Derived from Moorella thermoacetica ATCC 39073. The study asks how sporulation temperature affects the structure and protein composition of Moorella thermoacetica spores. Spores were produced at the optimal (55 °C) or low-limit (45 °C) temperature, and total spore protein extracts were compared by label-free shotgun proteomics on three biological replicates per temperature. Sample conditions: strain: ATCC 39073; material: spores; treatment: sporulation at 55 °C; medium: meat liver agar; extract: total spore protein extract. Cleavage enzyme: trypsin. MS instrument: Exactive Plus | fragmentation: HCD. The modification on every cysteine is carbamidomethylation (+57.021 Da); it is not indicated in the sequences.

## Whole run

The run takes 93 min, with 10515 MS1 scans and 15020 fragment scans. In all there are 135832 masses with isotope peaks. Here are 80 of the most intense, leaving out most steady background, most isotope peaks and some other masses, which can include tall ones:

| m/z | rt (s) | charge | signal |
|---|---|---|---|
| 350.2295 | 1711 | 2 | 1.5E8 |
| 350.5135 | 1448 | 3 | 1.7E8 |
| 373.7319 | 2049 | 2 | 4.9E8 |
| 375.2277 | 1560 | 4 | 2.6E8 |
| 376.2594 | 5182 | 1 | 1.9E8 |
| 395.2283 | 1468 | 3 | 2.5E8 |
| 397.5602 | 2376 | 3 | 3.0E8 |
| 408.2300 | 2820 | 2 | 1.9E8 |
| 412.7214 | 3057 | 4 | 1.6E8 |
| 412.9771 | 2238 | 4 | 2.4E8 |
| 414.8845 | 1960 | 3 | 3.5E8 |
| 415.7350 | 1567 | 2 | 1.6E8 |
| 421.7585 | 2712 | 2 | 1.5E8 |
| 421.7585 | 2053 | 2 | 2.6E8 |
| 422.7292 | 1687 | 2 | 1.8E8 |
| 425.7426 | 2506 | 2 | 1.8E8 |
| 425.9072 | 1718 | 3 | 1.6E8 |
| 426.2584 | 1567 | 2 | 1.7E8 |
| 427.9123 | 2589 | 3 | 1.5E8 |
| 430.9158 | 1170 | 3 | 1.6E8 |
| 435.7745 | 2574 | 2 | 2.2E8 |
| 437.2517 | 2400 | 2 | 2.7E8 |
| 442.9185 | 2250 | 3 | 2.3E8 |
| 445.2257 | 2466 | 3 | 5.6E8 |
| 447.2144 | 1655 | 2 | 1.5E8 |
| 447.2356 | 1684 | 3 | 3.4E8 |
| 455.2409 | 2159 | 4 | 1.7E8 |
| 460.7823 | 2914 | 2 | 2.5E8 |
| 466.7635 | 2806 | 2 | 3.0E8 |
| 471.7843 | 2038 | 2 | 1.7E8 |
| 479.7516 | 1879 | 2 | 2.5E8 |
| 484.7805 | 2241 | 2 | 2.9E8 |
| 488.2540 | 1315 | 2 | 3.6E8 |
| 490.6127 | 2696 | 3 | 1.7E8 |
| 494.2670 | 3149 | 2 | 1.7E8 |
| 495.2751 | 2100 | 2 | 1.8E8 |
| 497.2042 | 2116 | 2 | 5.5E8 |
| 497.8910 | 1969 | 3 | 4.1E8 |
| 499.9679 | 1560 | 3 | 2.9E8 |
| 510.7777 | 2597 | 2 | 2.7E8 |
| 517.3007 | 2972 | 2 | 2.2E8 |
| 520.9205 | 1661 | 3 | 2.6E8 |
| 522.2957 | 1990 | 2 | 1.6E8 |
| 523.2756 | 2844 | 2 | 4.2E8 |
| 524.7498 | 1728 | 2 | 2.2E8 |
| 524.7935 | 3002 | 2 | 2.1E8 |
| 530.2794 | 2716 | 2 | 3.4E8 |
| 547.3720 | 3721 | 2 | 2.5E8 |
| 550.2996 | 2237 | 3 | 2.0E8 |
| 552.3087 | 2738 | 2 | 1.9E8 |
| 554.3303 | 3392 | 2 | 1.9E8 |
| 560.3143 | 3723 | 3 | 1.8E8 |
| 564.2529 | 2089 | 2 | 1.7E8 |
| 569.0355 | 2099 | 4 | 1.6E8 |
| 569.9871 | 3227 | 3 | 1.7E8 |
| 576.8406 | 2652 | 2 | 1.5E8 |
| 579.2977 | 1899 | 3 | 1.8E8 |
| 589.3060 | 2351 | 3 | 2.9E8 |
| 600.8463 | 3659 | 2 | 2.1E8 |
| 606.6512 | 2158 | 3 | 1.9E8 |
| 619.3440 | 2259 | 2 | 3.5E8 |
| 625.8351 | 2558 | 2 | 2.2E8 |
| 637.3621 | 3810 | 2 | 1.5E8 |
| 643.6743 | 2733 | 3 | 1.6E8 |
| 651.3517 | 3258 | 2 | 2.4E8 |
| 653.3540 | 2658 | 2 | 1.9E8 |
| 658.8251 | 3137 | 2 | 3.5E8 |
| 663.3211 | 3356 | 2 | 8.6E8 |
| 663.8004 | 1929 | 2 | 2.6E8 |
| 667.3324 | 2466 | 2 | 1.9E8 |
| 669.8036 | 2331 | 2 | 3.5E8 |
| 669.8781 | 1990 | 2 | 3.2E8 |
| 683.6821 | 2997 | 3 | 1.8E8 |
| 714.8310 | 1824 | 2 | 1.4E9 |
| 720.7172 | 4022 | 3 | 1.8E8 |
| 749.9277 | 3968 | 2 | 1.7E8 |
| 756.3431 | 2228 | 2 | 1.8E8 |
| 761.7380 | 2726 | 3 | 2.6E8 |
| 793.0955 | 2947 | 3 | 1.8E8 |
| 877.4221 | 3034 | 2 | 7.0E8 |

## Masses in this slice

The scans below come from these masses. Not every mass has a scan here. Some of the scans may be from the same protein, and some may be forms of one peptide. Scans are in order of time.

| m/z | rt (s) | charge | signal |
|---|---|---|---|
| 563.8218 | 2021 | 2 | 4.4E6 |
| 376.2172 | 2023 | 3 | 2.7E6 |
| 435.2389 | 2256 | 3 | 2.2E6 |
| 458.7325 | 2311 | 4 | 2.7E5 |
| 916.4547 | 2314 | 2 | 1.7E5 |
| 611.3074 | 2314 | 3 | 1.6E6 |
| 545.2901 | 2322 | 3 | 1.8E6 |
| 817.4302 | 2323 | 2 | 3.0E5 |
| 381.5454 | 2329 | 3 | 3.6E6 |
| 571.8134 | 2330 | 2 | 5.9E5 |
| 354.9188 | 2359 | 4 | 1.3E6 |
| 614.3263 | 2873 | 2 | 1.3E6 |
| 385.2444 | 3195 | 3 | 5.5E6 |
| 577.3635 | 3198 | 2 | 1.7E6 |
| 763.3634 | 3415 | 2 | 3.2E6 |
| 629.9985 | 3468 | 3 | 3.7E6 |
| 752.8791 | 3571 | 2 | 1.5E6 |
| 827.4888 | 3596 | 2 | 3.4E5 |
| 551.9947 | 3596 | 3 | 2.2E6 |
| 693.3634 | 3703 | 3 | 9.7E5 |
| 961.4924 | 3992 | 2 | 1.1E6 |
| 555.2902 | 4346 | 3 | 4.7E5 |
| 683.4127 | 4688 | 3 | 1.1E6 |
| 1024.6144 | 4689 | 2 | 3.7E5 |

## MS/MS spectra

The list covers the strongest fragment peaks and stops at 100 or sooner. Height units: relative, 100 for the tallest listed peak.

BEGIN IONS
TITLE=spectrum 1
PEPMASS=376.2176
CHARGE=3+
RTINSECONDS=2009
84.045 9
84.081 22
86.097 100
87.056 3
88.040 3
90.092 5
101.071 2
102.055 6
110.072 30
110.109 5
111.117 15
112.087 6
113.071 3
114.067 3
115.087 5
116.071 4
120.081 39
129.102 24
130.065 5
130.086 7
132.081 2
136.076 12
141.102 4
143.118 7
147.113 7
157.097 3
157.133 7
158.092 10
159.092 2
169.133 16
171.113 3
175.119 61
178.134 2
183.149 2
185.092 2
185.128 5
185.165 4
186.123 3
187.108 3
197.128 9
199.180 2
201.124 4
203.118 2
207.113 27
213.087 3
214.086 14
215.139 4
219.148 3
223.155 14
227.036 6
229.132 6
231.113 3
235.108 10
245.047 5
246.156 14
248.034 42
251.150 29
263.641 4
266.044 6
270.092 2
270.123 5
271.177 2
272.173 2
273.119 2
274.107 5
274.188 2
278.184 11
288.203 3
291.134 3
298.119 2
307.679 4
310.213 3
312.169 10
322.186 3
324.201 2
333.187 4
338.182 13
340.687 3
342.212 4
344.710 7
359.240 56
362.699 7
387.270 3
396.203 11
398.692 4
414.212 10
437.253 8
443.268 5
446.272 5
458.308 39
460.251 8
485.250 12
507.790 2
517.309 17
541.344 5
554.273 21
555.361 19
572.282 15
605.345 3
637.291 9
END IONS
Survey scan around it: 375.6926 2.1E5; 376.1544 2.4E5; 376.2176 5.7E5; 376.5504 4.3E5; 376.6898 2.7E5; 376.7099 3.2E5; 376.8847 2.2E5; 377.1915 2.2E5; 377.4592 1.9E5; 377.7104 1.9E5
Peptide matches:
1. HLYASPVLAR - very high
Source protein: BREX system P-loop protein BrxC (Moth_2242, Q2RGB0)
Ions assigned:
m/z 86.10: immonium L/I
m/z 110.07: immonium H
m/z 112.09: immonium R-NH3
m/z 136.08: immonium Y
m/z 157.10: internal SP-CO
m/z 157.13: internal LA-CO
m/z 158.09: y_1-NH3
m/z 169.13: internal PV-CO
m/z 175.12: y_1
m/z 185.09: internal SP
m/z 185.13: internal LA
m/z 197.13: internal PV
m/z 207.11: internal YA-CO
m/z 223.16: a_2
m/z 229.13: y_2-NH3
m/z 235.11: internal YA
m/z 246.16: y_2
m/z 251.15: b_2
m/z 278.18: y_5++
m/z 310.21: internal PVL
m/z 342.21: y_3-NH3
m/z 359.24: y_3
m/z 396.20: b_3-H2O
m/z 414.21: b_3
m/z 458.31: y_4
m/z 485.25: b_4
m/z 554.27: b_5-H2O
m/z 555.36: y_5
m/z 572.28: b_5

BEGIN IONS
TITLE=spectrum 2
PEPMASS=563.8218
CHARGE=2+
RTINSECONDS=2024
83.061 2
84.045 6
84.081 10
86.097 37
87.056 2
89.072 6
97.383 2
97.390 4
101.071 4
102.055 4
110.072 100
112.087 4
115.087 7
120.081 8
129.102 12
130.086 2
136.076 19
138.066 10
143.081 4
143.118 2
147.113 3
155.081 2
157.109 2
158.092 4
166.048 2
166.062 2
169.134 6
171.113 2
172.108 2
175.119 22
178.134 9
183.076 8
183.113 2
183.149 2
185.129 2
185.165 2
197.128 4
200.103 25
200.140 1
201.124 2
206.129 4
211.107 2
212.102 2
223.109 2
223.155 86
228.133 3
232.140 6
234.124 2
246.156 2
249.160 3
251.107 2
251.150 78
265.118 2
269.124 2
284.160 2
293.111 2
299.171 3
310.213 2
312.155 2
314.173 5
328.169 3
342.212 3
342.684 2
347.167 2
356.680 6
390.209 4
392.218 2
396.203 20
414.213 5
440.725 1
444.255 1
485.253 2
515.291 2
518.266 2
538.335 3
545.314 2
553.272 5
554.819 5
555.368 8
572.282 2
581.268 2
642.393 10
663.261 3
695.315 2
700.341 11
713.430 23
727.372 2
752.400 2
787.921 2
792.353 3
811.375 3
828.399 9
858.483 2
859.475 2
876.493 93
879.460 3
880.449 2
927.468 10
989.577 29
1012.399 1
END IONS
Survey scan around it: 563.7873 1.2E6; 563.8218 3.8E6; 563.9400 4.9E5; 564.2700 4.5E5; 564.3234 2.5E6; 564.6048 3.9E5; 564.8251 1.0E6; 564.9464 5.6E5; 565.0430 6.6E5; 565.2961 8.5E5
The same neutral mass as scan 1, in a different charge state and at about the same time. The peaks in common include scan 1's b_2, b_3, b_4, b_5, y_1 and y_2.
Peptide matches:
1. HLYASPVLAR - very high
Source protein: BREX system P-loop protein BrxC (Moth_2242, Q2RGB0)
Ions assigned:
m/z 86.10: immonium L/I
m/z 110.07: immonium H
m/z 112.09: immonium R-NH3
m/z 136.08: immonium Y
m/z 157.11: y_1-H2O
m/z 158.09: y_1-NH3
m/z 169.13: internal PV-CO
m/z 175.12: y_1
m/z 185.13: internal LA
m/z 197.13: internal PV
m/z 223.16: a_2
m/z 246.16: y_2
m/z 251.15: b_2
m/z 284.16: internal SPV
m/z 310.21: internal PVL
m/z 342.21: y_3-NH3
m/z 396.20: b_3-H2O
m/z 414.21: b_3
m/z 485.25: b_4
m/z 538.34: y_5-NH3
m/z 554.82: precursor-H2O++
m/z 572.28: b_5
m/z 642.39: y_6
m/z 713.43: y_7
m/z 858.48: y_8-H2O
m/z 859.48: y_8-NH3
m/z 876.49: y_8
m/z 989.58: y_9

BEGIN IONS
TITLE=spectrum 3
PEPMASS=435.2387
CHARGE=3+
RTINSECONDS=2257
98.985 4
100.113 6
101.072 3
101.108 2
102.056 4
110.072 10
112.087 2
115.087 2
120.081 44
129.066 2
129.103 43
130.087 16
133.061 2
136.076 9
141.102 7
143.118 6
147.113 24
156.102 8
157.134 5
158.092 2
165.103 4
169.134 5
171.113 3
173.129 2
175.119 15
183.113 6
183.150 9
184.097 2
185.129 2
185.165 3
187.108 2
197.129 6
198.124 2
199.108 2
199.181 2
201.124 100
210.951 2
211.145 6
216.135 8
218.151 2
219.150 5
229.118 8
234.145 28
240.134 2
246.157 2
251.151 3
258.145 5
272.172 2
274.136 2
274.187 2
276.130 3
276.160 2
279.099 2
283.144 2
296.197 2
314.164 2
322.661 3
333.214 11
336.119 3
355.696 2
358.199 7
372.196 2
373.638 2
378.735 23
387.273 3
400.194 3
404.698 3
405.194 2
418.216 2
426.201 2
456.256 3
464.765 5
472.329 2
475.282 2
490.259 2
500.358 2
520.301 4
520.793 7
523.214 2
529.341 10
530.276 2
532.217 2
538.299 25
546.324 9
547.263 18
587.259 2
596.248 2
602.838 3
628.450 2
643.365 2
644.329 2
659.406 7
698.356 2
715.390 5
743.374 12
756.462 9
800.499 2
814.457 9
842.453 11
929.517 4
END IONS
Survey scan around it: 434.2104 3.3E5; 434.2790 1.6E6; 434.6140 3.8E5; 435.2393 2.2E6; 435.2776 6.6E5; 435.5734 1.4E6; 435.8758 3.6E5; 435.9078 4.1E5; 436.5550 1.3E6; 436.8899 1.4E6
Peptide matches:
1. DIFQRDPVVSK - very high
Source protein: BREX system P-loop protein BrxC (Moth_2242, Q2RGB0)
Ions assigned:
m/z 101.07: immonium Q
m/z 101.11: immonium K
m/z 112.09: immonium R-NH3
m/z 120.08: immonium F
m/z 129.10: y_1-H2O
m/z 130.09: y_1-NH3
m/z 147.11: y_1
m/z 169.13: internal PV-CO
m/z 187.11: internal VS
m/z 197.13: internal PV
m/z 201.12: a_2
m/z 216.14: y_2-H2O
m/z 229.12: b_2
m/z 234.15: y_2
m/z 296.20: internal PVV
m/z 333.21: y_3
m/z 400.19: internal QRD
m/z 456.26: y_8-NH3++
m/z 464.77: y_8++
m/z 529.34: y_5
m/z 538.30: y_9++
m/z 547.26: internal FQRD

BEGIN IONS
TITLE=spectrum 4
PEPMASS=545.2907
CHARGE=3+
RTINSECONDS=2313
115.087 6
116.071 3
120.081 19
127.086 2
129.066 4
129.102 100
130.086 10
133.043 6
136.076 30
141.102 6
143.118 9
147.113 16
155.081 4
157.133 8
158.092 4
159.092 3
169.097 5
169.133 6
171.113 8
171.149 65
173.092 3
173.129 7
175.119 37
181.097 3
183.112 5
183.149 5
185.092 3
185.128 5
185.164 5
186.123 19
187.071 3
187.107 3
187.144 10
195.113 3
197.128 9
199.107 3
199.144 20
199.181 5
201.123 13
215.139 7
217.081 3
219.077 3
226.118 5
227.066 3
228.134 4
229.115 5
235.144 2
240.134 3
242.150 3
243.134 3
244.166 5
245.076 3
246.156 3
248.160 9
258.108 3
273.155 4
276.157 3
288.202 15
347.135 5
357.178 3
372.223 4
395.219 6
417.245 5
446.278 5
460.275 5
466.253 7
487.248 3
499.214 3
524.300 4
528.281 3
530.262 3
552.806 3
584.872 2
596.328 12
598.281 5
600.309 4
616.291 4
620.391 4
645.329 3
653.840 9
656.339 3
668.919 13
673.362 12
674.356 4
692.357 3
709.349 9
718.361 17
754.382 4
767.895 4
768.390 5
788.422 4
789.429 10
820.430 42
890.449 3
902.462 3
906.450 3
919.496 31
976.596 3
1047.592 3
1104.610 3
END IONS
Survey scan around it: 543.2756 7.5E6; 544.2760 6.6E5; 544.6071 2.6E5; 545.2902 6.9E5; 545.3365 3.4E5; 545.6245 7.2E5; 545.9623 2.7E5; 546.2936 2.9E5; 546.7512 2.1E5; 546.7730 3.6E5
Peptide matches:
1. VVEDSGKVFQQELR - very high
Source protein: BREX system P-loop protein BrxC (Moth_2242, Q2RGB0)
Ions assigned:
m/z 120.08: immonium F
m/z 158.09: y_1-NH3
m/z 171.15: a_2
m/z 175.12: y_1
m/z 199.14: b_2
m/z 273.16: y_4++
m/z 288.20: y_2
m/z 372.22: internal SGKV
m/z 417.25: y_3
m/z 524.30: y_8++
m/z 528.28: y_4-NH3
m/z 552.81: y_9++
m/z 596.33: y_10++
m/z 600.31: b_11-H2O++
m/z 645.33: y_11-NH3++
m/z 653.84: y_11++
m/z 656.34: y_5-NH3
m/z 673.36: y_5
m/z 709.35: y_12-H2O++
m/z 718.36: y_12++
m/z 767.90: y_13++
m/z 768.39: y_13++ iso1
m/z 820.43: y_6
m/z 919.50: y_7
m/z 1047.59: y_8
m/z 1104.61: y_9

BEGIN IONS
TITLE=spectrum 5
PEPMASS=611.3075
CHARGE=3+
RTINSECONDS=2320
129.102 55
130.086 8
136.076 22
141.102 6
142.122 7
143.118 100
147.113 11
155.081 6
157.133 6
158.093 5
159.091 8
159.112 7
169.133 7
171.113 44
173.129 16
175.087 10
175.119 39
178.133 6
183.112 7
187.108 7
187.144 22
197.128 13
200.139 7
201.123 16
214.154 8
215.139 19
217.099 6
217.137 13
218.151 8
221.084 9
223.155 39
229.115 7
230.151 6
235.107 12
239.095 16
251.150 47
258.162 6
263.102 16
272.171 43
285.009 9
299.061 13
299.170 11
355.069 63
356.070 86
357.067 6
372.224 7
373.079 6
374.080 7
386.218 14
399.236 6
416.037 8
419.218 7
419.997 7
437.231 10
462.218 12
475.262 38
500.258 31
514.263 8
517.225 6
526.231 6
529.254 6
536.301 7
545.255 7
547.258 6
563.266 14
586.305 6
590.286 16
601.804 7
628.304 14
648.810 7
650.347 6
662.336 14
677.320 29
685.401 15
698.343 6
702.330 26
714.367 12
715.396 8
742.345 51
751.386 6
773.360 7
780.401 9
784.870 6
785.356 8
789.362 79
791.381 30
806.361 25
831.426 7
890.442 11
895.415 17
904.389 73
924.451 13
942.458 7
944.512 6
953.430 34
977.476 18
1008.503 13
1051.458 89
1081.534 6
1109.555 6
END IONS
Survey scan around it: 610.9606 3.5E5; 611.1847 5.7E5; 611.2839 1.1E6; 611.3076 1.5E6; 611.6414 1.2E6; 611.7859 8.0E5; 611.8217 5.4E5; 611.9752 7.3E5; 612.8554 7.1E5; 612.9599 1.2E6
Peptide matches:
1. HLWVNTKFESDGATAR - very high
Source protein: BREX system P-loop protein BrxC (Moth_2242, Q2RGB0)
Ions assigned:
m/z 158.09: y_1-NH3
m/z 159.09: immonium W
m/z 175.12: y_1
m/z 223.16: a_2
m/z 251.15: b_2
m/z 399.24: internal LWV
m/z 419.22: b_3-H2O
m/z 437.23: b_3
m/z 475.26: y_5
m/z 536.30: b_4
m/z 590.29: y_6
m/z 648.81: y_12++
m/z 650.35: b_5
m/z 677.32: y_7
m/z 698.34: y_13++
m/z 751.39: b_6
m/z 784.87: b_14-H2O++
m/z 791.38: y_14++
m/z 806.36: y_8
m/z 953.43: y_9
m/z 1081.53: y_10

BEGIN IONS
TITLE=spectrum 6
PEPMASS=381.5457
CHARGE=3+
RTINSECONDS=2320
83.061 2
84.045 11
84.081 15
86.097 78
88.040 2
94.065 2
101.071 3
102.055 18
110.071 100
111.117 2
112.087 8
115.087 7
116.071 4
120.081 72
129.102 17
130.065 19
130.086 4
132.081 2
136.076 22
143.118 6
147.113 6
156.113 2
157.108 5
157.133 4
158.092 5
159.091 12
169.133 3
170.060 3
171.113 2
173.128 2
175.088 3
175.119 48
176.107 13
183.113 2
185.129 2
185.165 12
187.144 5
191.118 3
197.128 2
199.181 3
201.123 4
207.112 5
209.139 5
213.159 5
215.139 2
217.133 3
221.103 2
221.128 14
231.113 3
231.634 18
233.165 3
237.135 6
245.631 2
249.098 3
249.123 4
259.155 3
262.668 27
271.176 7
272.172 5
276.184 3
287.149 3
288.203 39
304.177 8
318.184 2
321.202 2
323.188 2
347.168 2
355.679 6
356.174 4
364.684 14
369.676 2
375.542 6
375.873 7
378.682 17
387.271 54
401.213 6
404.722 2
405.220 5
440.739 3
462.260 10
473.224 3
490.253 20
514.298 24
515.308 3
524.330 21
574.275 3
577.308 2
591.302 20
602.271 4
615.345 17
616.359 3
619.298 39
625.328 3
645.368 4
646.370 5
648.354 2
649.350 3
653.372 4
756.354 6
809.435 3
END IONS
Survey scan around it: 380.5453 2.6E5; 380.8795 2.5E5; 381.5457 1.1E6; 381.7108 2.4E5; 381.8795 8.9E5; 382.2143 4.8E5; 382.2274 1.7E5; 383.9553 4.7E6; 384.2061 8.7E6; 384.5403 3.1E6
Peptide matches:
1. RFWEHVLR - very high
Source protein: BREX system P-loop protein BrxC (Moth_2242, Q2RGB0)
Ions assigned:
m/z 84.05: immonium E-H2O
m/z 86.10: immonium L/I
m/z 102.06: immonium E
m/z 110.07: immonium H
m/z 112.09: immonium R-NH3
m/z 120.08: immonium F
m/z 157.11: y_1-H2O
m/z 158.09: y_1-NH3
m/z 159.09: immonium W
m/z 175.12: y_1
m/z 185.17: internal VL-CO
m/z 209.14: internal HV-CO
m/z 213.16: internal VL
m/z 237.14: internal HV
m/z 245.63: b_3++
m/z 262.67: y_4++
m/z 271.18: y_2-NH3
m/z 276.18: a_2
m/z 287.15: b_2-NH3
m/z 288.20: y_2
m/z 304.18: b_2
m/z 318.18: y_5-H2O++
m/z 369.68: b_5-H2O++
m/z 375.54: precursor-H2O+++
m/z 375.87: precursor-NH3+++
m/z 378.68: b_5++
m/z 387.27: y_3
m/z 462.26: a_3
m/z 473.22: b_3-NH3
m/z 490.25: b_3
m/z 524.33: y_4
m/z 591.30: a_4
m/z 602.27: b_4-NH3
m/z 619.30: b_4
m/z 653.37: y_5
m/z 756.35: b_5

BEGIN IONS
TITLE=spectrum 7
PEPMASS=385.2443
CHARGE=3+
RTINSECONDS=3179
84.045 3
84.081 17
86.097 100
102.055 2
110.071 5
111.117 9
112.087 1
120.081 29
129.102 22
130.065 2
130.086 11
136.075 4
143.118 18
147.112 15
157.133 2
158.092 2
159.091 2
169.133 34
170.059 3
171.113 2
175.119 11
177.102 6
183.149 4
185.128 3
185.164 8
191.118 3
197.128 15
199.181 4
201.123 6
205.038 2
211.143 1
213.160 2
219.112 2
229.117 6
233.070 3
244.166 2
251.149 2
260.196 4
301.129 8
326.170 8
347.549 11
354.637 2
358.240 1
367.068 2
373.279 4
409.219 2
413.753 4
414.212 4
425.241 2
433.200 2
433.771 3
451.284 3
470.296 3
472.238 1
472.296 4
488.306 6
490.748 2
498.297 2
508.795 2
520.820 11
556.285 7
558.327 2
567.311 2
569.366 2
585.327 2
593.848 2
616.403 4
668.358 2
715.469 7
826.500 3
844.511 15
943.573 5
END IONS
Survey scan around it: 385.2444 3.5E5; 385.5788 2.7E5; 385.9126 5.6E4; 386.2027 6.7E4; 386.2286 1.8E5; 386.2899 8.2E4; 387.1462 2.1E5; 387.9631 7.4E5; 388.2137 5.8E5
Peptide matches:
1. LPVEVKDLLK - very high
Source protein: BREX system P-loop protein BrxC (Moth_2242, Q2RGB0)
Ions assigned:
m/z 84.05: immonium E-H2O
m/z 84.08: immonium K-NH3
m/z 86.10: immonium L/I
m/z 102.06: immonium E
m/z 129.10: y_1-H2O
m/z 130.09: y_1-NH3
m/z 147.11: y_1
m/z 183.15: a_2
m/z 211.14: b_2
m/z 260.20: y_2
m/z 326.17: internal PVE
m/z 347.55: y_9+++
m/z 358.24: y_6++
m/z 373.28: y_3
m/z 413.75: y_7-H2O++
m/z 425.24: internal PVEV
m/z 470.30: y_4-H2O
m/z 472.24: internal EVKD
m/z 472.30: y_8++
m/z 488.31: y_4
m/z 520.82: y_9++
m/z 616.40: y_5
m/z 668.36: internal PVEVKD
m/z 715.47: y_6
m/z 826.50: y_7-H2O
m/z 844.51: y_7
m/z 943.57: y_8

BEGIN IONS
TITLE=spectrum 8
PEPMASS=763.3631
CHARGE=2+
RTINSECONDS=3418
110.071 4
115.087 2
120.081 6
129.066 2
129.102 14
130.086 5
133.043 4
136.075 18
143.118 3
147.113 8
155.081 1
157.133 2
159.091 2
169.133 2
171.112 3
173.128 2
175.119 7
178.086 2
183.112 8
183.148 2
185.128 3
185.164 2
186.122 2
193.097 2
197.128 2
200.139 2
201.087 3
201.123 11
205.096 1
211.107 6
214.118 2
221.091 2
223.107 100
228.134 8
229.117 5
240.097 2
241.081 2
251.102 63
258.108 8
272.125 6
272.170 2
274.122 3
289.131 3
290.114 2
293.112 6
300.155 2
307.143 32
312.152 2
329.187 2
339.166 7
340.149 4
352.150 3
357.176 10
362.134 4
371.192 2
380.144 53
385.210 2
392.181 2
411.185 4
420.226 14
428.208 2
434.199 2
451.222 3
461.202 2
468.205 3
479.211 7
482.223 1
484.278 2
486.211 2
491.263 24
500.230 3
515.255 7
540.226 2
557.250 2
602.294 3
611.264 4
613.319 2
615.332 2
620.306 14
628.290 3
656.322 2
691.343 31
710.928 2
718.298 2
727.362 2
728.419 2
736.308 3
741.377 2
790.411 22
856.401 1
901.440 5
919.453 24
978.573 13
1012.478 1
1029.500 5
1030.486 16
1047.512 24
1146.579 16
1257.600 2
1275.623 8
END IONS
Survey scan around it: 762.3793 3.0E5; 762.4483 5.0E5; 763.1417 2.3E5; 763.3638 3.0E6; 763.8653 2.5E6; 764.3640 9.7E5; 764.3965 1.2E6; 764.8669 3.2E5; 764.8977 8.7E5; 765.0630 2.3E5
Peptide matches:
1. SYEVQEVAEALCK - very high
Source protein: BREX system P-loop protein BrxC (Moth_2242, Q2RGB0)
Ions assigned:
m/z 129.10: y_1-H2O
m/z 130.09: y_1-NH3
m/z 133.04: immonium C(cam)
m/z 136.08: immonium Y
m/z 143.12: internal VA-CO
m/z 147.11: y_1
m/z 157.13: internal AL-CO
m/z 171.11: internal VA
m/z 185.13: internal AL
m/z 200.14: internal VQ-CO
m/z 201.09: internal AE
m/z 201.12: internal EV-CO
m/z 211.11: internal EV-H2O
m/z 223.11: a_2
m/z 228.13: internal VQ
m/z 229.12: internal EV
m/z 240.10: internal QE-H2O
m/z 251.10: b_2
m/z 258.11: internal QE
m/z 272.13: internal AEA
m/z 274.12: internal LC
m/z 289.13: y_2-H2O
m/z 290.11: y_2-NH3
m/z 293.11: internal YE
m/z 300.16: internal EVA
m/z 307.14: y_2
m/z 339.17: internal EVQ-H2O
m/z 352.15: a_3
m/z 357.18: internal EVQ
m/z 362.13: b_3-H2O
m/z 371.19: internal VAEA
m/z 380.14: b_3
m/z 385.21: internal AEAL
m/z 392.18: internal YEV
m/z 420.23: y_3
m/z 451.22: y_8-H2O++
m/z 461.20: b_4-H2O
m/z 479.21: b_4
m/z 491.26: y_4
m/z 515.26: y_9-H2O++
m/z 602.29: y_5-H2O
m/z 620.31: y_5
m/z 691.34: y_6
m/z 718.30: b_6-H2O
m/z 736.31: b_6
m/z 790.41: y_7
m/z 901.44: y_8-H2O
m/z 919.45: y_8
m/z 1029.50: y_9-H2O
m/z 1030.49: y_9-NH3
m/z 1047.51: y_9
m/z 1146.58: y_10
m/z 1257.60: y_11-H2O
m/z 1275.62: y_11

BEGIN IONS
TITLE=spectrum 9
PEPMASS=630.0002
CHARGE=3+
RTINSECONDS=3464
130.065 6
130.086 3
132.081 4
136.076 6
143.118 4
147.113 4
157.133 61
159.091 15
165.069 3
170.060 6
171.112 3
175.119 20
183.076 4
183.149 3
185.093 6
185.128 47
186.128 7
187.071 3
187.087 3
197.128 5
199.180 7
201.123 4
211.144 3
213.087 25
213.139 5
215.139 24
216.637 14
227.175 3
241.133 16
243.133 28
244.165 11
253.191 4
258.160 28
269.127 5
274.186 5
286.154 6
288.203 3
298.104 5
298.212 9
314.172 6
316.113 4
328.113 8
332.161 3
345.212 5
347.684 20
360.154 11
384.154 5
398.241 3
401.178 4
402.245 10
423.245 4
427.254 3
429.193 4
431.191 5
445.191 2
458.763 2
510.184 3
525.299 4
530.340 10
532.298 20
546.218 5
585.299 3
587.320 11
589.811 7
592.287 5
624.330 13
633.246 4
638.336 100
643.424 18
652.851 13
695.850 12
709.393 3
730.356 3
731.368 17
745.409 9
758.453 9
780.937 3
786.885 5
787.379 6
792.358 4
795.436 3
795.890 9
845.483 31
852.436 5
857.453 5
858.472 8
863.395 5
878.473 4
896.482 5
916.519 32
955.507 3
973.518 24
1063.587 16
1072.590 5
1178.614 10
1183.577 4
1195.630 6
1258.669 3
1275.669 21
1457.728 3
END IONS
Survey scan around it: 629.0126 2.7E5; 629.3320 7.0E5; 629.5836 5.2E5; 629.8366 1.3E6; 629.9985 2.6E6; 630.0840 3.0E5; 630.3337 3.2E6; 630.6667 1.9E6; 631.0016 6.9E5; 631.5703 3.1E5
Peptide matches:
1. ALLEADPDFASDLKQVR - very high
Source protein: BREX system P-loop protein BrxC (Moth_2242, Q2RGB0)
Ions assigned:
m/z 157.13: a_2
m/z 175.12: y_1
m/z 185.09: internal DP-CO
m/z 185.13: b_2
m/z 187.07: internal AD
m/z 199.18: internal LL-CO
m/z 213.09: internal DP
m/z 215.14: internal LE-CO
m/z 227.18: internal LL
m/z 243.13: internal LE
m/z 274.19: y_2
m/z 298.10: internal EAD-H2O
m/z 298.21: b_3
m/z 314.17: internal LEA
m/z 316.11: internal EAD
m/z 328.11: internal DPD
m/z 360.15: internal PDF
m/z 402.25: y_3
m/z 423.25: y_7++
m/z 427.25: b_4
m/z 431.19: internal PDFA
m/z 458.76: y_8++
m/z 530.34: y_4
m/z 532.30: y_9++
m/z 589.81: y_10++
m/z 633.25: internal PDFASD
m/z 638.34: y_11++
m/z 643.42: y_5
m/z 695.85: y_12++
m/z 731.37: y_13++
m/z 758.45: y_6
m/z 786.89: y_14-H2O++
m/z 787.38: y_14-NH3++
m/z 795.89: y_14++
m/z 845.48: y_7
m/z 852.44: y_15++
m/z 916.52: y_8
m/z 1063.59: y_9
m/z 1178.61: y_10
m/z 1275.67: y_11

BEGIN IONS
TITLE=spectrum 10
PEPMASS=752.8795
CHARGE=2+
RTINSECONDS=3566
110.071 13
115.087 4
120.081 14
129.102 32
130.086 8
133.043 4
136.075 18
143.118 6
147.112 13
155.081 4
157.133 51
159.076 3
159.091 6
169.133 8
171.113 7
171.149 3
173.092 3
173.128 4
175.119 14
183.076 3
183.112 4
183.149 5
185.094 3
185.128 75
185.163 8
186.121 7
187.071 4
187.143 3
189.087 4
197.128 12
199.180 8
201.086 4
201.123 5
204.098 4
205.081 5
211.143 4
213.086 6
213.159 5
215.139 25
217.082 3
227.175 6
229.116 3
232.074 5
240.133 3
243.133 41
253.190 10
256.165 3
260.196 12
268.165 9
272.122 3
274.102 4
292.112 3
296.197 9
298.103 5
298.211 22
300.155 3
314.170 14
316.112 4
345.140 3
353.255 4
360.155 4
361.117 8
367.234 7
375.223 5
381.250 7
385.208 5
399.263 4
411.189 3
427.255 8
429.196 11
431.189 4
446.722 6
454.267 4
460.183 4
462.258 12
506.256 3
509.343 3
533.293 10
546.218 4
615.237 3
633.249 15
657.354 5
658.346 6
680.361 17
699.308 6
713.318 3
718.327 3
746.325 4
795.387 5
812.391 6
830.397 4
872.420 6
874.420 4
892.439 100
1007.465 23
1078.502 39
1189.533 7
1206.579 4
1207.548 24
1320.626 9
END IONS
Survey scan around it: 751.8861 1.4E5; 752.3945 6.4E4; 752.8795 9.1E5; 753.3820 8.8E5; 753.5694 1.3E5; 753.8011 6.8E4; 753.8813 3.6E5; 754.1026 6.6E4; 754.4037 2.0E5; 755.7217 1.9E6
Compared with scan 9, this peptide measures about 383.23 Da lighter. Recurring here: scan 9's b_2, b_3 and b_4. Moved by the same mass: scan 9's y_5 to 260.20 (y_2 here), y_6 to 375.22 (y_3 here), y_7 to 462.26 (y_4 here), y_8 to 533.29 (y_5 here), y_9 to 680.36 (y_6 here).
Peptide matches:
1. ALLEADPDFASDLK - very high
Source protein: BREX system P-loop protein BrxC (Moth_2242, Q2RGB0)
Ions assigned:
m/z 120.08: immonium F
m/z 129.10: y_1-H2O
m/z 130.09: y_1-NH3
m/z 147.11: y_1
m/z 157.13: a_2
m/z 159.08: internal AS
m/z 173.09: internal EA-CO
m/z 183.08: internal EA-H2O
m/z 185.13: b_2
m/z 187.07: internal AD
m/z 199.18: internal LL-CO
m/z 201.09: internal EA
m/z 201.12: internal DL-CO
m/z 213.09: internal DP
m/z 215.14: internal LE-CO
m/z 227.18: internal LL
m/z 229.12: internal DL
m/z 243.13: internal LE
m/z 260.20: y_2
m/z 274.10: internal ASD
m/z 298.10: internal EAD-H2O
m/z 298.21: b_3
m/z 314.17: internal LEA
m/z 316.11: internal EAD
m/z 360.16: internal PDF
m/z 375.22: y_3
m/z 427.26: b_4
m/z 429.20: internal LEAD
m/z 431.19: internal PDFA
m/z 446.72: y_8++
m/z 462.26: y_4
m/z 533.29: y_5
m/z 633.25: internal PDFASD
m/z 680.36: y_6
m/z 795.39: y_7
m/z 874.42: y_8-H2O
m/z 892.44: y_8
m/z 1007.47: y_9
m/z 1078.50: y_10
m/z 1189.53: y_11-H2O
m/z 1207.55: y_11
m/z 1320.63: y_12

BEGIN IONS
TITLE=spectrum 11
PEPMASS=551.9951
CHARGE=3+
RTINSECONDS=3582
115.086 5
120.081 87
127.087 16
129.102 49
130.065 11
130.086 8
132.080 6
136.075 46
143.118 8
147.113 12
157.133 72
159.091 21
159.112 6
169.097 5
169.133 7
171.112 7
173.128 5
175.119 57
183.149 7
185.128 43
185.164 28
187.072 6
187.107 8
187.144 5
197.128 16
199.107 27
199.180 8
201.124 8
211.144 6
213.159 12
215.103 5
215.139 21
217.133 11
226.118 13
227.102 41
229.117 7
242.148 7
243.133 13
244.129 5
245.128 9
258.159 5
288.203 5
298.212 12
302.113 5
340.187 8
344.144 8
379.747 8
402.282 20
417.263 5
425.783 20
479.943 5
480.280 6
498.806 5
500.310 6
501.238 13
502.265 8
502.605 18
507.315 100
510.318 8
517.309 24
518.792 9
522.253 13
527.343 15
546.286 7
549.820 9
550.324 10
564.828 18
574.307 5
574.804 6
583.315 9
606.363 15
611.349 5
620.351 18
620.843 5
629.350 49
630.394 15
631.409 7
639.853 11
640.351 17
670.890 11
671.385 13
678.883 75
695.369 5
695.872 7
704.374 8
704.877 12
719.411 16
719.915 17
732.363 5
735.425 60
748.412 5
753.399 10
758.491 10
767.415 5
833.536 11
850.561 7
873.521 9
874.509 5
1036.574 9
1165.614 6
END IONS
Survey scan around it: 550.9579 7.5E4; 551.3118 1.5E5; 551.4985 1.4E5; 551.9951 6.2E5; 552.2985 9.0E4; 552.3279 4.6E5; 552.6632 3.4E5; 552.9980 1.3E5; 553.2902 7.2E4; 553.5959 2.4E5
Peptide matches:
1. AIIVEDYPLLPVRR - very high
Source protein: BREX system P-loop protein BrxC (Moth_2242, Q2RGB0)
Ions assigned:
m/z 136.08: immonium Y
m/z 157.13: a_2
m/z 175.12: y_1
m/z 185.13: b_2
m/z 298.21: b_3
m/z 344.14: internal VED
m/z 425.78: y_7++
m/z 498.81: y_8-NH3++
m/z 507.32: y_8++
m/z 510.32: y_4-NH3
m/z 527.34: y_4
m/z 564.83: y_9++
m/z 620.35: y_10-H2O++
m/z 629.35: y_10++
m/z 678.88: y_11++
m/z 735.43: y_12++
m/z 833.54: y_7-NH3
m/z 850.56: y_7

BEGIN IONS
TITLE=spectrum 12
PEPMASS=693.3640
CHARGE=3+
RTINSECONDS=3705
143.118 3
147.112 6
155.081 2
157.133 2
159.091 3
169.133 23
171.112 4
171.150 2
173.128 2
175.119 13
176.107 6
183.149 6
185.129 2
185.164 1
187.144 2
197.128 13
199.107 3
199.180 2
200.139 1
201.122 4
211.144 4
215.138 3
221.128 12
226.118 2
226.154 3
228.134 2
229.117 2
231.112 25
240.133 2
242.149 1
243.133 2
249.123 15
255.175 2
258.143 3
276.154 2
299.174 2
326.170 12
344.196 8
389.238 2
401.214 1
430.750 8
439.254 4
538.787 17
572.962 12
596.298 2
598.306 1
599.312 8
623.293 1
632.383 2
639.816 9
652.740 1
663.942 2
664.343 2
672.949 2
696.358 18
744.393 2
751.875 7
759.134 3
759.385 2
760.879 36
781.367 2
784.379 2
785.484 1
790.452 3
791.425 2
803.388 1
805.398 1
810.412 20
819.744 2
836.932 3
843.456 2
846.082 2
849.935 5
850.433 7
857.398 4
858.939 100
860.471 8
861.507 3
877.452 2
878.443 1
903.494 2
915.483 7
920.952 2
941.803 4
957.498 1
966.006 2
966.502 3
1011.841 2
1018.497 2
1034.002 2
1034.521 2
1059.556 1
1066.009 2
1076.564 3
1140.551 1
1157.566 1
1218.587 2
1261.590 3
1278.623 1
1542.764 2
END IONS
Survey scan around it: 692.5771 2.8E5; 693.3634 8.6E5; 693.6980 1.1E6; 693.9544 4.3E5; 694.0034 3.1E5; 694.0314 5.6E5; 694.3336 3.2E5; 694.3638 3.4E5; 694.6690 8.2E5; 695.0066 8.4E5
Peptide matches:
1. FTIPVELSDTDVETVTRR - very high
Source protein: BREX system P-loop protein BrxC (Moth_2242, Q2RGB0)
Ions assigned:
m/z 169.13: internal PV-CO
m/z 173.13: internal LS-CO
m/z 175.12: y_1
m/z 183.15: internal IP-CO
m/z 187.14: internal TI-CO
m/z 197.13: internal PV
m/z 201.12: internal LS
m/z 211.14: internal IP
m/z 215.14: internal TI
m/z 221.13: a_2
m/z 229.12: internal VE
m/z 231.11: b_2-H2O
m/z 243.13: internal EL
m/z 249.12: b_2
m/z 326.17: internal PVE
m/z 344.20: b_3-H2O
m/z 430.75: y_7++
m/z 439.25: internal IPVE
m/z 538.79: y_9++
m/z 572.96: y_15+++
m/z 596.30: y_10++
m/z 632.38: y_5
m/z 639.82: y_11++
m/z 696.36: y_12++
m/z 744.39: y_6-NH3
m/z 751.88: y_13-H2O++
m/z 760.88: y_13++
m/z 810.41: y_14++
m/z 849.94: y_15-H2O++
m/z 850.43: y_15-NH3++
m/z 858.94: y_15++
m/z 915.48: y_16++
m/z 966.01: y_17++
m/z 966.50: y_17++ iso1
m/z 1076.56: y_9
m/z 1218.59: b_11
m/z 1261.59: y_11-NH3
m/z 1278.62: y_11

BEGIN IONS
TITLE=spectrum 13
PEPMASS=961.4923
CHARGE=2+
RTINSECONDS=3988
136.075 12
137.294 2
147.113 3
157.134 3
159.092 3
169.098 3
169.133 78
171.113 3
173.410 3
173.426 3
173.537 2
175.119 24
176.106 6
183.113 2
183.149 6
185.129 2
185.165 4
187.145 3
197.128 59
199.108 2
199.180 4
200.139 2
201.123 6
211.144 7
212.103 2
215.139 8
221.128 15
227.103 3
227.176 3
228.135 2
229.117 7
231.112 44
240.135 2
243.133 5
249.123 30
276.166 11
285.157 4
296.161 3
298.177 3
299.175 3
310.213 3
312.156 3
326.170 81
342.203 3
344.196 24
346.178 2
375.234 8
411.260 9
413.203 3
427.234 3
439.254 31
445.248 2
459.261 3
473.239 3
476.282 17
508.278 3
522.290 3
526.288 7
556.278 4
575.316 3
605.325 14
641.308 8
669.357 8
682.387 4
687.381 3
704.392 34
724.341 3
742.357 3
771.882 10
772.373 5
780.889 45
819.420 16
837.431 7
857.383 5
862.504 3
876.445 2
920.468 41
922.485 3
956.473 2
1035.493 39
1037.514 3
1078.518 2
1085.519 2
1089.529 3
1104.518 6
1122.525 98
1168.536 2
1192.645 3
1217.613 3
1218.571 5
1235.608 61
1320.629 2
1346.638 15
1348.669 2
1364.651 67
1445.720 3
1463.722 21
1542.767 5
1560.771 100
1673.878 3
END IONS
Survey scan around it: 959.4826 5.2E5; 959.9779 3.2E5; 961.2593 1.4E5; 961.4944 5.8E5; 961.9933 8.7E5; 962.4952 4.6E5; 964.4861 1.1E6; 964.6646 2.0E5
Relative to scan 12, this peptide measures about 156.10 Da lighter. The peaks in common include scan 12's b_2 and y_1. Shifted by that mass, divided by the ion's charge: scan 12's y_5 to 476.28 (y_4 here), y_9 to 920.47 (y_8 here), y_11 to 1122.53 (y_10 here), y_15++ to 780.89 (y_14++ here), y_16++ to 837.43 (y_15++ here).
Peptide matches:
1. FTIPVELSDTDVETVTR - very high
Source protein: BREX system P-loop protein BrxC (Moth_2242, Q2RGB0)
Ions assigned:
m/z 169.13: internal PV-CO
m/z 175.12: y_1
m/z 183.11: internal LS-H2O
m/z 183.15: internal IP-CO
m/z 187.15: internal TI-CO
m/z 197.13: internal PV
m/z 201.12: internal LS
m/z 211.14: internal IP
m/z 215.14: internal TI
m/z 221.13: a_2
m/z 229.12: internal VE
m/z 231.11: b_2-H2O
m/z 243.13: internal EL
m/z 249.12: b_2
m/z 276.17: y_2
m/z 310.21: internal IPV
m/z 326.17: internal PVE
m/z 342.20: internal VEL
m/z 344.20: b_3-H2O
m/z 375.23: y_3
m/z 411.26: internal TIPV
m/z 439.25: internal IPVE
m/z 459.26: b_4
m/z 476.28: y_4
m/z 526.29: internal PVELS
m/z 605.33: y_5
m/z 669.36: b_6-H2O
m/z 704.39: y_6
m/z 771.88: y_14-H2O++
m/z 772.37: y_14-NH3++
m/z 780.89: y_14++
m/z 819.42: y_7
m/z 837.43: y_15++
m/z 920.47: y_8
m/z 1035.49: y_9
m/z 1104.52: y_10-H2O
m/z 1122.53: y_10
m/z 1235.61: y_11
m/z 1346.64: y_12-H2O
m/z 1364.65: y_12
m/z 1445.72: y_13-H2O
m/z 1463.72: y_13
m/z 1542.77: y_14-H2O
m/z 1560.77: y_14

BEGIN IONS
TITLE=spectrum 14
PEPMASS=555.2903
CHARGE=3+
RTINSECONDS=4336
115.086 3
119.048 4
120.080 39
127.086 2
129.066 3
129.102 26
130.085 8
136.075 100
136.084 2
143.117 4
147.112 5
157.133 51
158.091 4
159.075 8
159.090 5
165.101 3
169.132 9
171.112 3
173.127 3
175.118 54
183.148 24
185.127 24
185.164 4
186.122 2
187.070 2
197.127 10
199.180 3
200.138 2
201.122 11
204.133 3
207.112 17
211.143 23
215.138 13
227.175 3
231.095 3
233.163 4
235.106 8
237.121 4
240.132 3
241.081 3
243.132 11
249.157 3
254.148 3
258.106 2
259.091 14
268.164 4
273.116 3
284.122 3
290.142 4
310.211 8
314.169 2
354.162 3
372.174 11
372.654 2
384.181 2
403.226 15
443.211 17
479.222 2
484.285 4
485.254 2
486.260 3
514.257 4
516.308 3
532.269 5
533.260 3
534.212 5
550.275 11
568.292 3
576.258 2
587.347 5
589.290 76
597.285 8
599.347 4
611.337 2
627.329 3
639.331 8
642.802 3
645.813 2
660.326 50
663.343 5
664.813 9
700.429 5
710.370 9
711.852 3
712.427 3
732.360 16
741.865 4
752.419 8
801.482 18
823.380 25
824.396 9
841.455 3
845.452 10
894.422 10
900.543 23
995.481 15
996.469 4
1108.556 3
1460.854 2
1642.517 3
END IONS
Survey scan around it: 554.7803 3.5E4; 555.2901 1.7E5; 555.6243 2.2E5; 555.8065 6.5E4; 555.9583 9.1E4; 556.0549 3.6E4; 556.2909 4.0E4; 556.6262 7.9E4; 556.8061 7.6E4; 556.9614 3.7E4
Peptide matches:
1. AIEEILTAYAGEIDR - very high
Source protein: BREX system P-loop protein BrxC (Moth_2242, Q2RGB0)
Ions assigned:
m/z 129.07: internal AG
m/z 136.08: immonium Y
m/z 157.13: a_2
m/z 158.09: y_1-NH3
m/z 159.08: internal GE-CO
m/z 175.12: y_1
m/z 185.13: b_2
m/z 187.07: internal GE
m/z 197.13: internal LT-H2O
m/z 199.18: internal IL-CO
m/z 207.11: internal AY-CO
m/z 215.14: internal LT
m/z 227.18: internal IL
m/z 231.10: internal EE-CO
m/z 235.11: internal AY
m/z 241.08: internal EE-H2O
m/z 243.13: internal IE
m/z 258.11: internal AGE
m/z 259.09: internal EE
m/z 273.12: y_2-NH3
m/z 290.14: y_2
m/z 314.17: b_3
m/z 354.16: internal IEE-H2O
m/z 372.17: internal IEE
m/z 403.23: y_3
m/z 443.21: b_4
m/z 485.25: internal IEEI
m/z 514.26: y_4-H2O
m/z 532.27: y_4
m/z 589.29: y_5
m/z 660.33: y_6
m/z 752.42: b_7-H2O
m/z 841.46: b_8
m/z 894.42: y_8
m/z 995.48: y_9
m/z 1108.56: y_10

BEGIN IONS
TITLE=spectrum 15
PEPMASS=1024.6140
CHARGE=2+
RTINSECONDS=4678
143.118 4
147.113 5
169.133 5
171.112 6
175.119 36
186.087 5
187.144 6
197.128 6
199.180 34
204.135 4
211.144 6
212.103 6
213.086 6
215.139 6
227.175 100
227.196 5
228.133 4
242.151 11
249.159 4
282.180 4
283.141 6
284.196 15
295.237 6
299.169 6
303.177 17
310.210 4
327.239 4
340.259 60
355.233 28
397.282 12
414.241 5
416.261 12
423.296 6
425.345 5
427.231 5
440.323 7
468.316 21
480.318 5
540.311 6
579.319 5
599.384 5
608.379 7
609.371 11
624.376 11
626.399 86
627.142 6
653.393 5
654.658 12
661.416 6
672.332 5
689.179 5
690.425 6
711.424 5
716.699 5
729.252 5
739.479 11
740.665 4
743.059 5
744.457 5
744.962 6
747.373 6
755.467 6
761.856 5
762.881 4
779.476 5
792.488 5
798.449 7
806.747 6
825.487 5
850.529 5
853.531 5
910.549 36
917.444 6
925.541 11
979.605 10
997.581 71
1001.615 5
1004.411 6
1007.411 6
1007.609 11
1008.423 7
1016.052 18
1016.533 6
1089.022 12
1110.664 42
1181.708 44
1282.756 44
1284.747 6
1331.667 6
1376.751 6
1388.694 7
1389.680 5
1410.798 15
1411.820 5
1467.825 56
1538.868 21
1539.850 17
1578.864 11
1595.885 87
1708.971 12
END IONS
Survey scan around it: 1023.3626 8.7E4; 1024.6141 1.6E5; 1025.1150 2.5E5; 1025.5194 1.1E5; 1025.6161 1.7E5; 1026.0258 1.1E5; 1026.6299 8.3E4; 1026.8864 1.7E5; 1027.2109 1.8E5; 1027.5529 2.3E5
Peptide matches:
1. ILLIGAGQTALSGNLPLLQR - very high
Source protein: BREX system P-loop protein BrxC (Moth_2242, Q2RGB0)
Ions assigned:
m/z 143.12: internal IG-CO
m/z 171.11: internal IG
m/z 175.12: y_1
m/z 186.09: internal GQ
m/z 199.18: a_2
m/z 211.14: internal LP
m/z 227.18: b_2
m/z 228.13: internal NL
m/z 242.15: internal LQ
m/z 284.20: internal LIG
m/z 299.17: internal IGAG
m/z 303.18: y_2
m/z 340.26: b_3
m/z 355.23: internal LLQ
m/z 397.28: internal LLIG
m/z 416.26: y_3
m/z 609.37: y_5-NH3
m/z 626.40: y_5
m/z 739.48: y_6
m/z 798.45: y_16++
m/z 853.53: y_7
m/z 910.55: y_8
m/z 997.58: y_9
m/z 1110.66: y_10
m/z 1181.71: y_11
m/z 1282.76: y_12
m/z 1410.80: y_13
m/z 1467.83: y_14
m/z 1538.87: y_15
m/z 1578.86: y_16-NH3
m/z 1595.89: y_16
m/z 1708.97: y_17

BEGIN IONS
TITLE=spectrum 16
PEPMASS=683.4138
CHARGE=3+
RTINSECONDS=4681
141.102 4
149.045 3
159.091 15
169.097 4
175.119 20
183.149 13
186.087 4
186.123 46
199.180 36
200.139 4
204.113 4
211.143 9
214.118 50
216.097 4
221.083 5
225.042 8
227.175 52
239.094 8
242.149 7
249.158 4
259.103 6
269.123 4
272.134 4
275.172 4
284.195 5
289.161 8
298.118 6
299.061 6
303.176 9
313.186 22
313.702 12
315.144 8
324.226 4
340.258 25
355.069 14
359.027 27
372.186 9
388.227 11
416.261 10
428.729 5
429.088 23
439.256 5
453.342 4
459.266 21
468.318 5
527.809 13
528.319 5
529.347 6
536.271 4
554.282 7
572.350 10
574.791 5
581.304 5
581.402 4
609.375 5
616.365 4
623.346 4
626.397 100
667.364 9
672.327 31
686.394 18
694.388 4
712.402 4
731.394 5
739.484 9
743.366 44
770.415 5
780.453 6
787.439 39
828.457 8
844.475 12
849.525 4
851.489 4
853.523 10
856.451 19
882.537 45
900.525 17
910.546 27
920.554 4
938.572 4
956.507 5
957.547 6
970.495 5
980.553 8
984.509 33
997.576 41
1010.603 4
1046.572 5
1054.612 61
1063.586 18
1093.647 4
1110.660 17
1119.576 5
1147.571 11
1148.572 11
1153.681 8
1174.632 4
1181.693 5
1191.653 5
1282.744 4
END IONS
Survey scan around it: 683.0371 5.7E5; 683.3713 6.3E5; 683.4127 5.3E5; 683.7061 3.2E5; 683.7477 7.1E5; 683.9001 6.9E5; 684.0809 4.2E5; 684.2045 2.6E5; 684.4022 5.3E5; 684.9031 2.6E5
Same neutral mass as scan 15, at another charge and at about the same time. Shared peaks include scan 15's y_5, y_6, y_7, y_8, y_9, y_10, y_11 and y_12.
Peptide matches:
1. ILLIGAGQTALSGNLPLLQR - very high
Source protein: BREX system P-loop protein BrxC (Moth_2242, Q2RGB0)
Ions assigned:
m/z 175.12: y_1
m/z 186.09: internal GAG
m/z 199.18: a_2
m/z 227.18: b_2
m/z 242.15: internal IGA
m/z 259.10: internal SGN
m/z 284.20: internal LIG
m/z 303.18: y_2
m/z 313.70: y_5++
m/z 324.23: internal LPL
m/z 340.26: b_3
m/z 372.19: internal LSGN
m/z 416.26: y_3
m/z 453.34: b_4
m/z 529.35: y_4
m/z 581.40: b_6
m/z 609.38: y_5-NH3
m/z 626.40: y_5
m/z 739.48: y_6
m/z 849.53: b_9-H2O
m/z 853.52: y_7
m/z 910.55: y_8
m/z 920.55: b_10-H2O
m/z 938.57: b_10
m/z 980.55: y_9-NH3
m/z 997.58: y_9
m/z 1110.66: y_10
m/z 1181.69: y_11
m/z 1282.74: y_12
Likely interfering peptide: RGETLDALQYLTNLAVNR, 3+, precursor 683.04. Ions: y_2 289.16, y_3 388.23, y_4 459.27, y_5 572.35, b_6 672.33, y_6 686.39, b_7 743.37, y_7 787.44, b_8 856.45, y_8 900.53, b_9 984.51, y_9 1063.59, b_10 1147.57

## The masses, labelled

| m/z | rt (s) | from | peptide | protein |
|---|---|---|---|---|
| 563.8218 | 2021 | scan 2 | HLYASPVLAR | BREX system P-loop protein BrxC (Q2RGB0) |
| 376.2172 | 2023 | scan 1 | HLYASPVLAR | BREX system P-loop protein BrxC (Q2RGB0) |
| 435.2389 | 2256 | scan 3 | DIFQRDPVVSK | BREX system P-loop protein BrxC (Q2RGB0) |
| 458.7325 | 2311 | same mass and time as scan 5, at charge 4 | HLWVNTKFESDGATAR | BREX system P-loop protein BrxC (Q2RGB0) |
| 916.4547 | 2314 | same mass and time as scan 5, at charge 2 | HLWVNTKFESDGATAR | BREX system P-loop protein BrxC (Q2RGB0) |
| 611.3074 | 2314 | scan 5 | HLWVNTKFESDGATAR | BREX system P-loop protein BrxC (Q2RGB0) |
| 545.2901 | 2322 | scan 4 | VVEDSGKVFQQELR | BREX system P-loop protein BrxC (Q2RGB0) |
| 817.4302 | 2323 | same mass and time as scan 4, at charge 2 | VVEDSGKVFQQELR | BREX system P-loop protein BrxC (Q2RGB0) |
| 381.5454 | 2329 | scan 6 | RFWEHVLR | BREX system P-loop protein BrxC (Q2RGB0) |
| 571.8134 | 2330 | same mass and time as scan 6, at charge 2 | RFWEHVLR | BREX system P-loop protein BrxC (Q2RGB0) |
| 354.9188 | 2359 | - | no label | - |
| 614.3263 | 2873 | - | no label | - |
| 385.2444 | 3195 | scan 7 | LPVEVKDLLK | BREX system P-loop protein BrxC (Q2RGB0) |
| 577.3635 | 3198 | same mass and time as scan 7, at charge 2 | LPVEVKDLLK | BREX system P-loop protein BrxC (Q2RGB0) |
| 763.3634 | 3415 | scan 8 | SYEVQEVAEALCK | BREX system P-loop protein BrxC (Q2RGB0) |
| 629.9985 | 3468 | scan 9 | ALLEADPDFASDLKQVR | BREX system P-loop protein BrxC (Q2RGB0) |
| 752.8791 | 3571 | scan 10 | ALLEADPDFASDLK | BREX system P-loop protein BrxC (Q2RGB0) |
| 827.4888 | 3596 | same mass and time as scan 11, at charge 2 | AIIVEDYPLLPVRR | BREX system P-loop protein BrxC (Q2RGB0) |
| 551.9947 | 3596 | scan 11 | AIIVEDYPLLPVRR | BREX system P-loop protein BrxC (Q2RGB0) |
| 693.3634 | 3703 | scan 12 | FTIPVELSDTDVETVTRR | BREX system P-loop protein BrxC (Q2RGB0) |
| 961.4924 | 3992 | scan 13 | FTIPVELSDTDVETVTR | BREX system P-loop protein BrxC (Q2RGB0) |
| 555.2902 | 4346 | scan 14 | AIEEILTAYAGEIDR | BREX system P-loop protein BrxC (Q2RGB0) |
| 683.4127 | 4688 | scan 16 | ILLIGAGQTALSGNLPLLQR | BREX system P-loop protein BrxC (Q2RGB0) |
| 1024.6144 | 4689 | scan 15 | ILLIGAGQTALSGNLPLLQR | BREX system P-loop protein BrxC (Q2RGB0) |

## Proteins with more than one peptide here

- Scans 1, 2, 3, 4, 5, 6, 7, 8, 9, 10, 11, 12, 13, 14, 15 and 16: 14 peptides of BREX system P-loop protein BrxC (Moth_2242, Q2RGB0). These scans cover residues 5-15, 91-106, 111-120, 186-226, 279-291, 297-316, 321-338, 350-364 and 379-400 of its 1148 residues.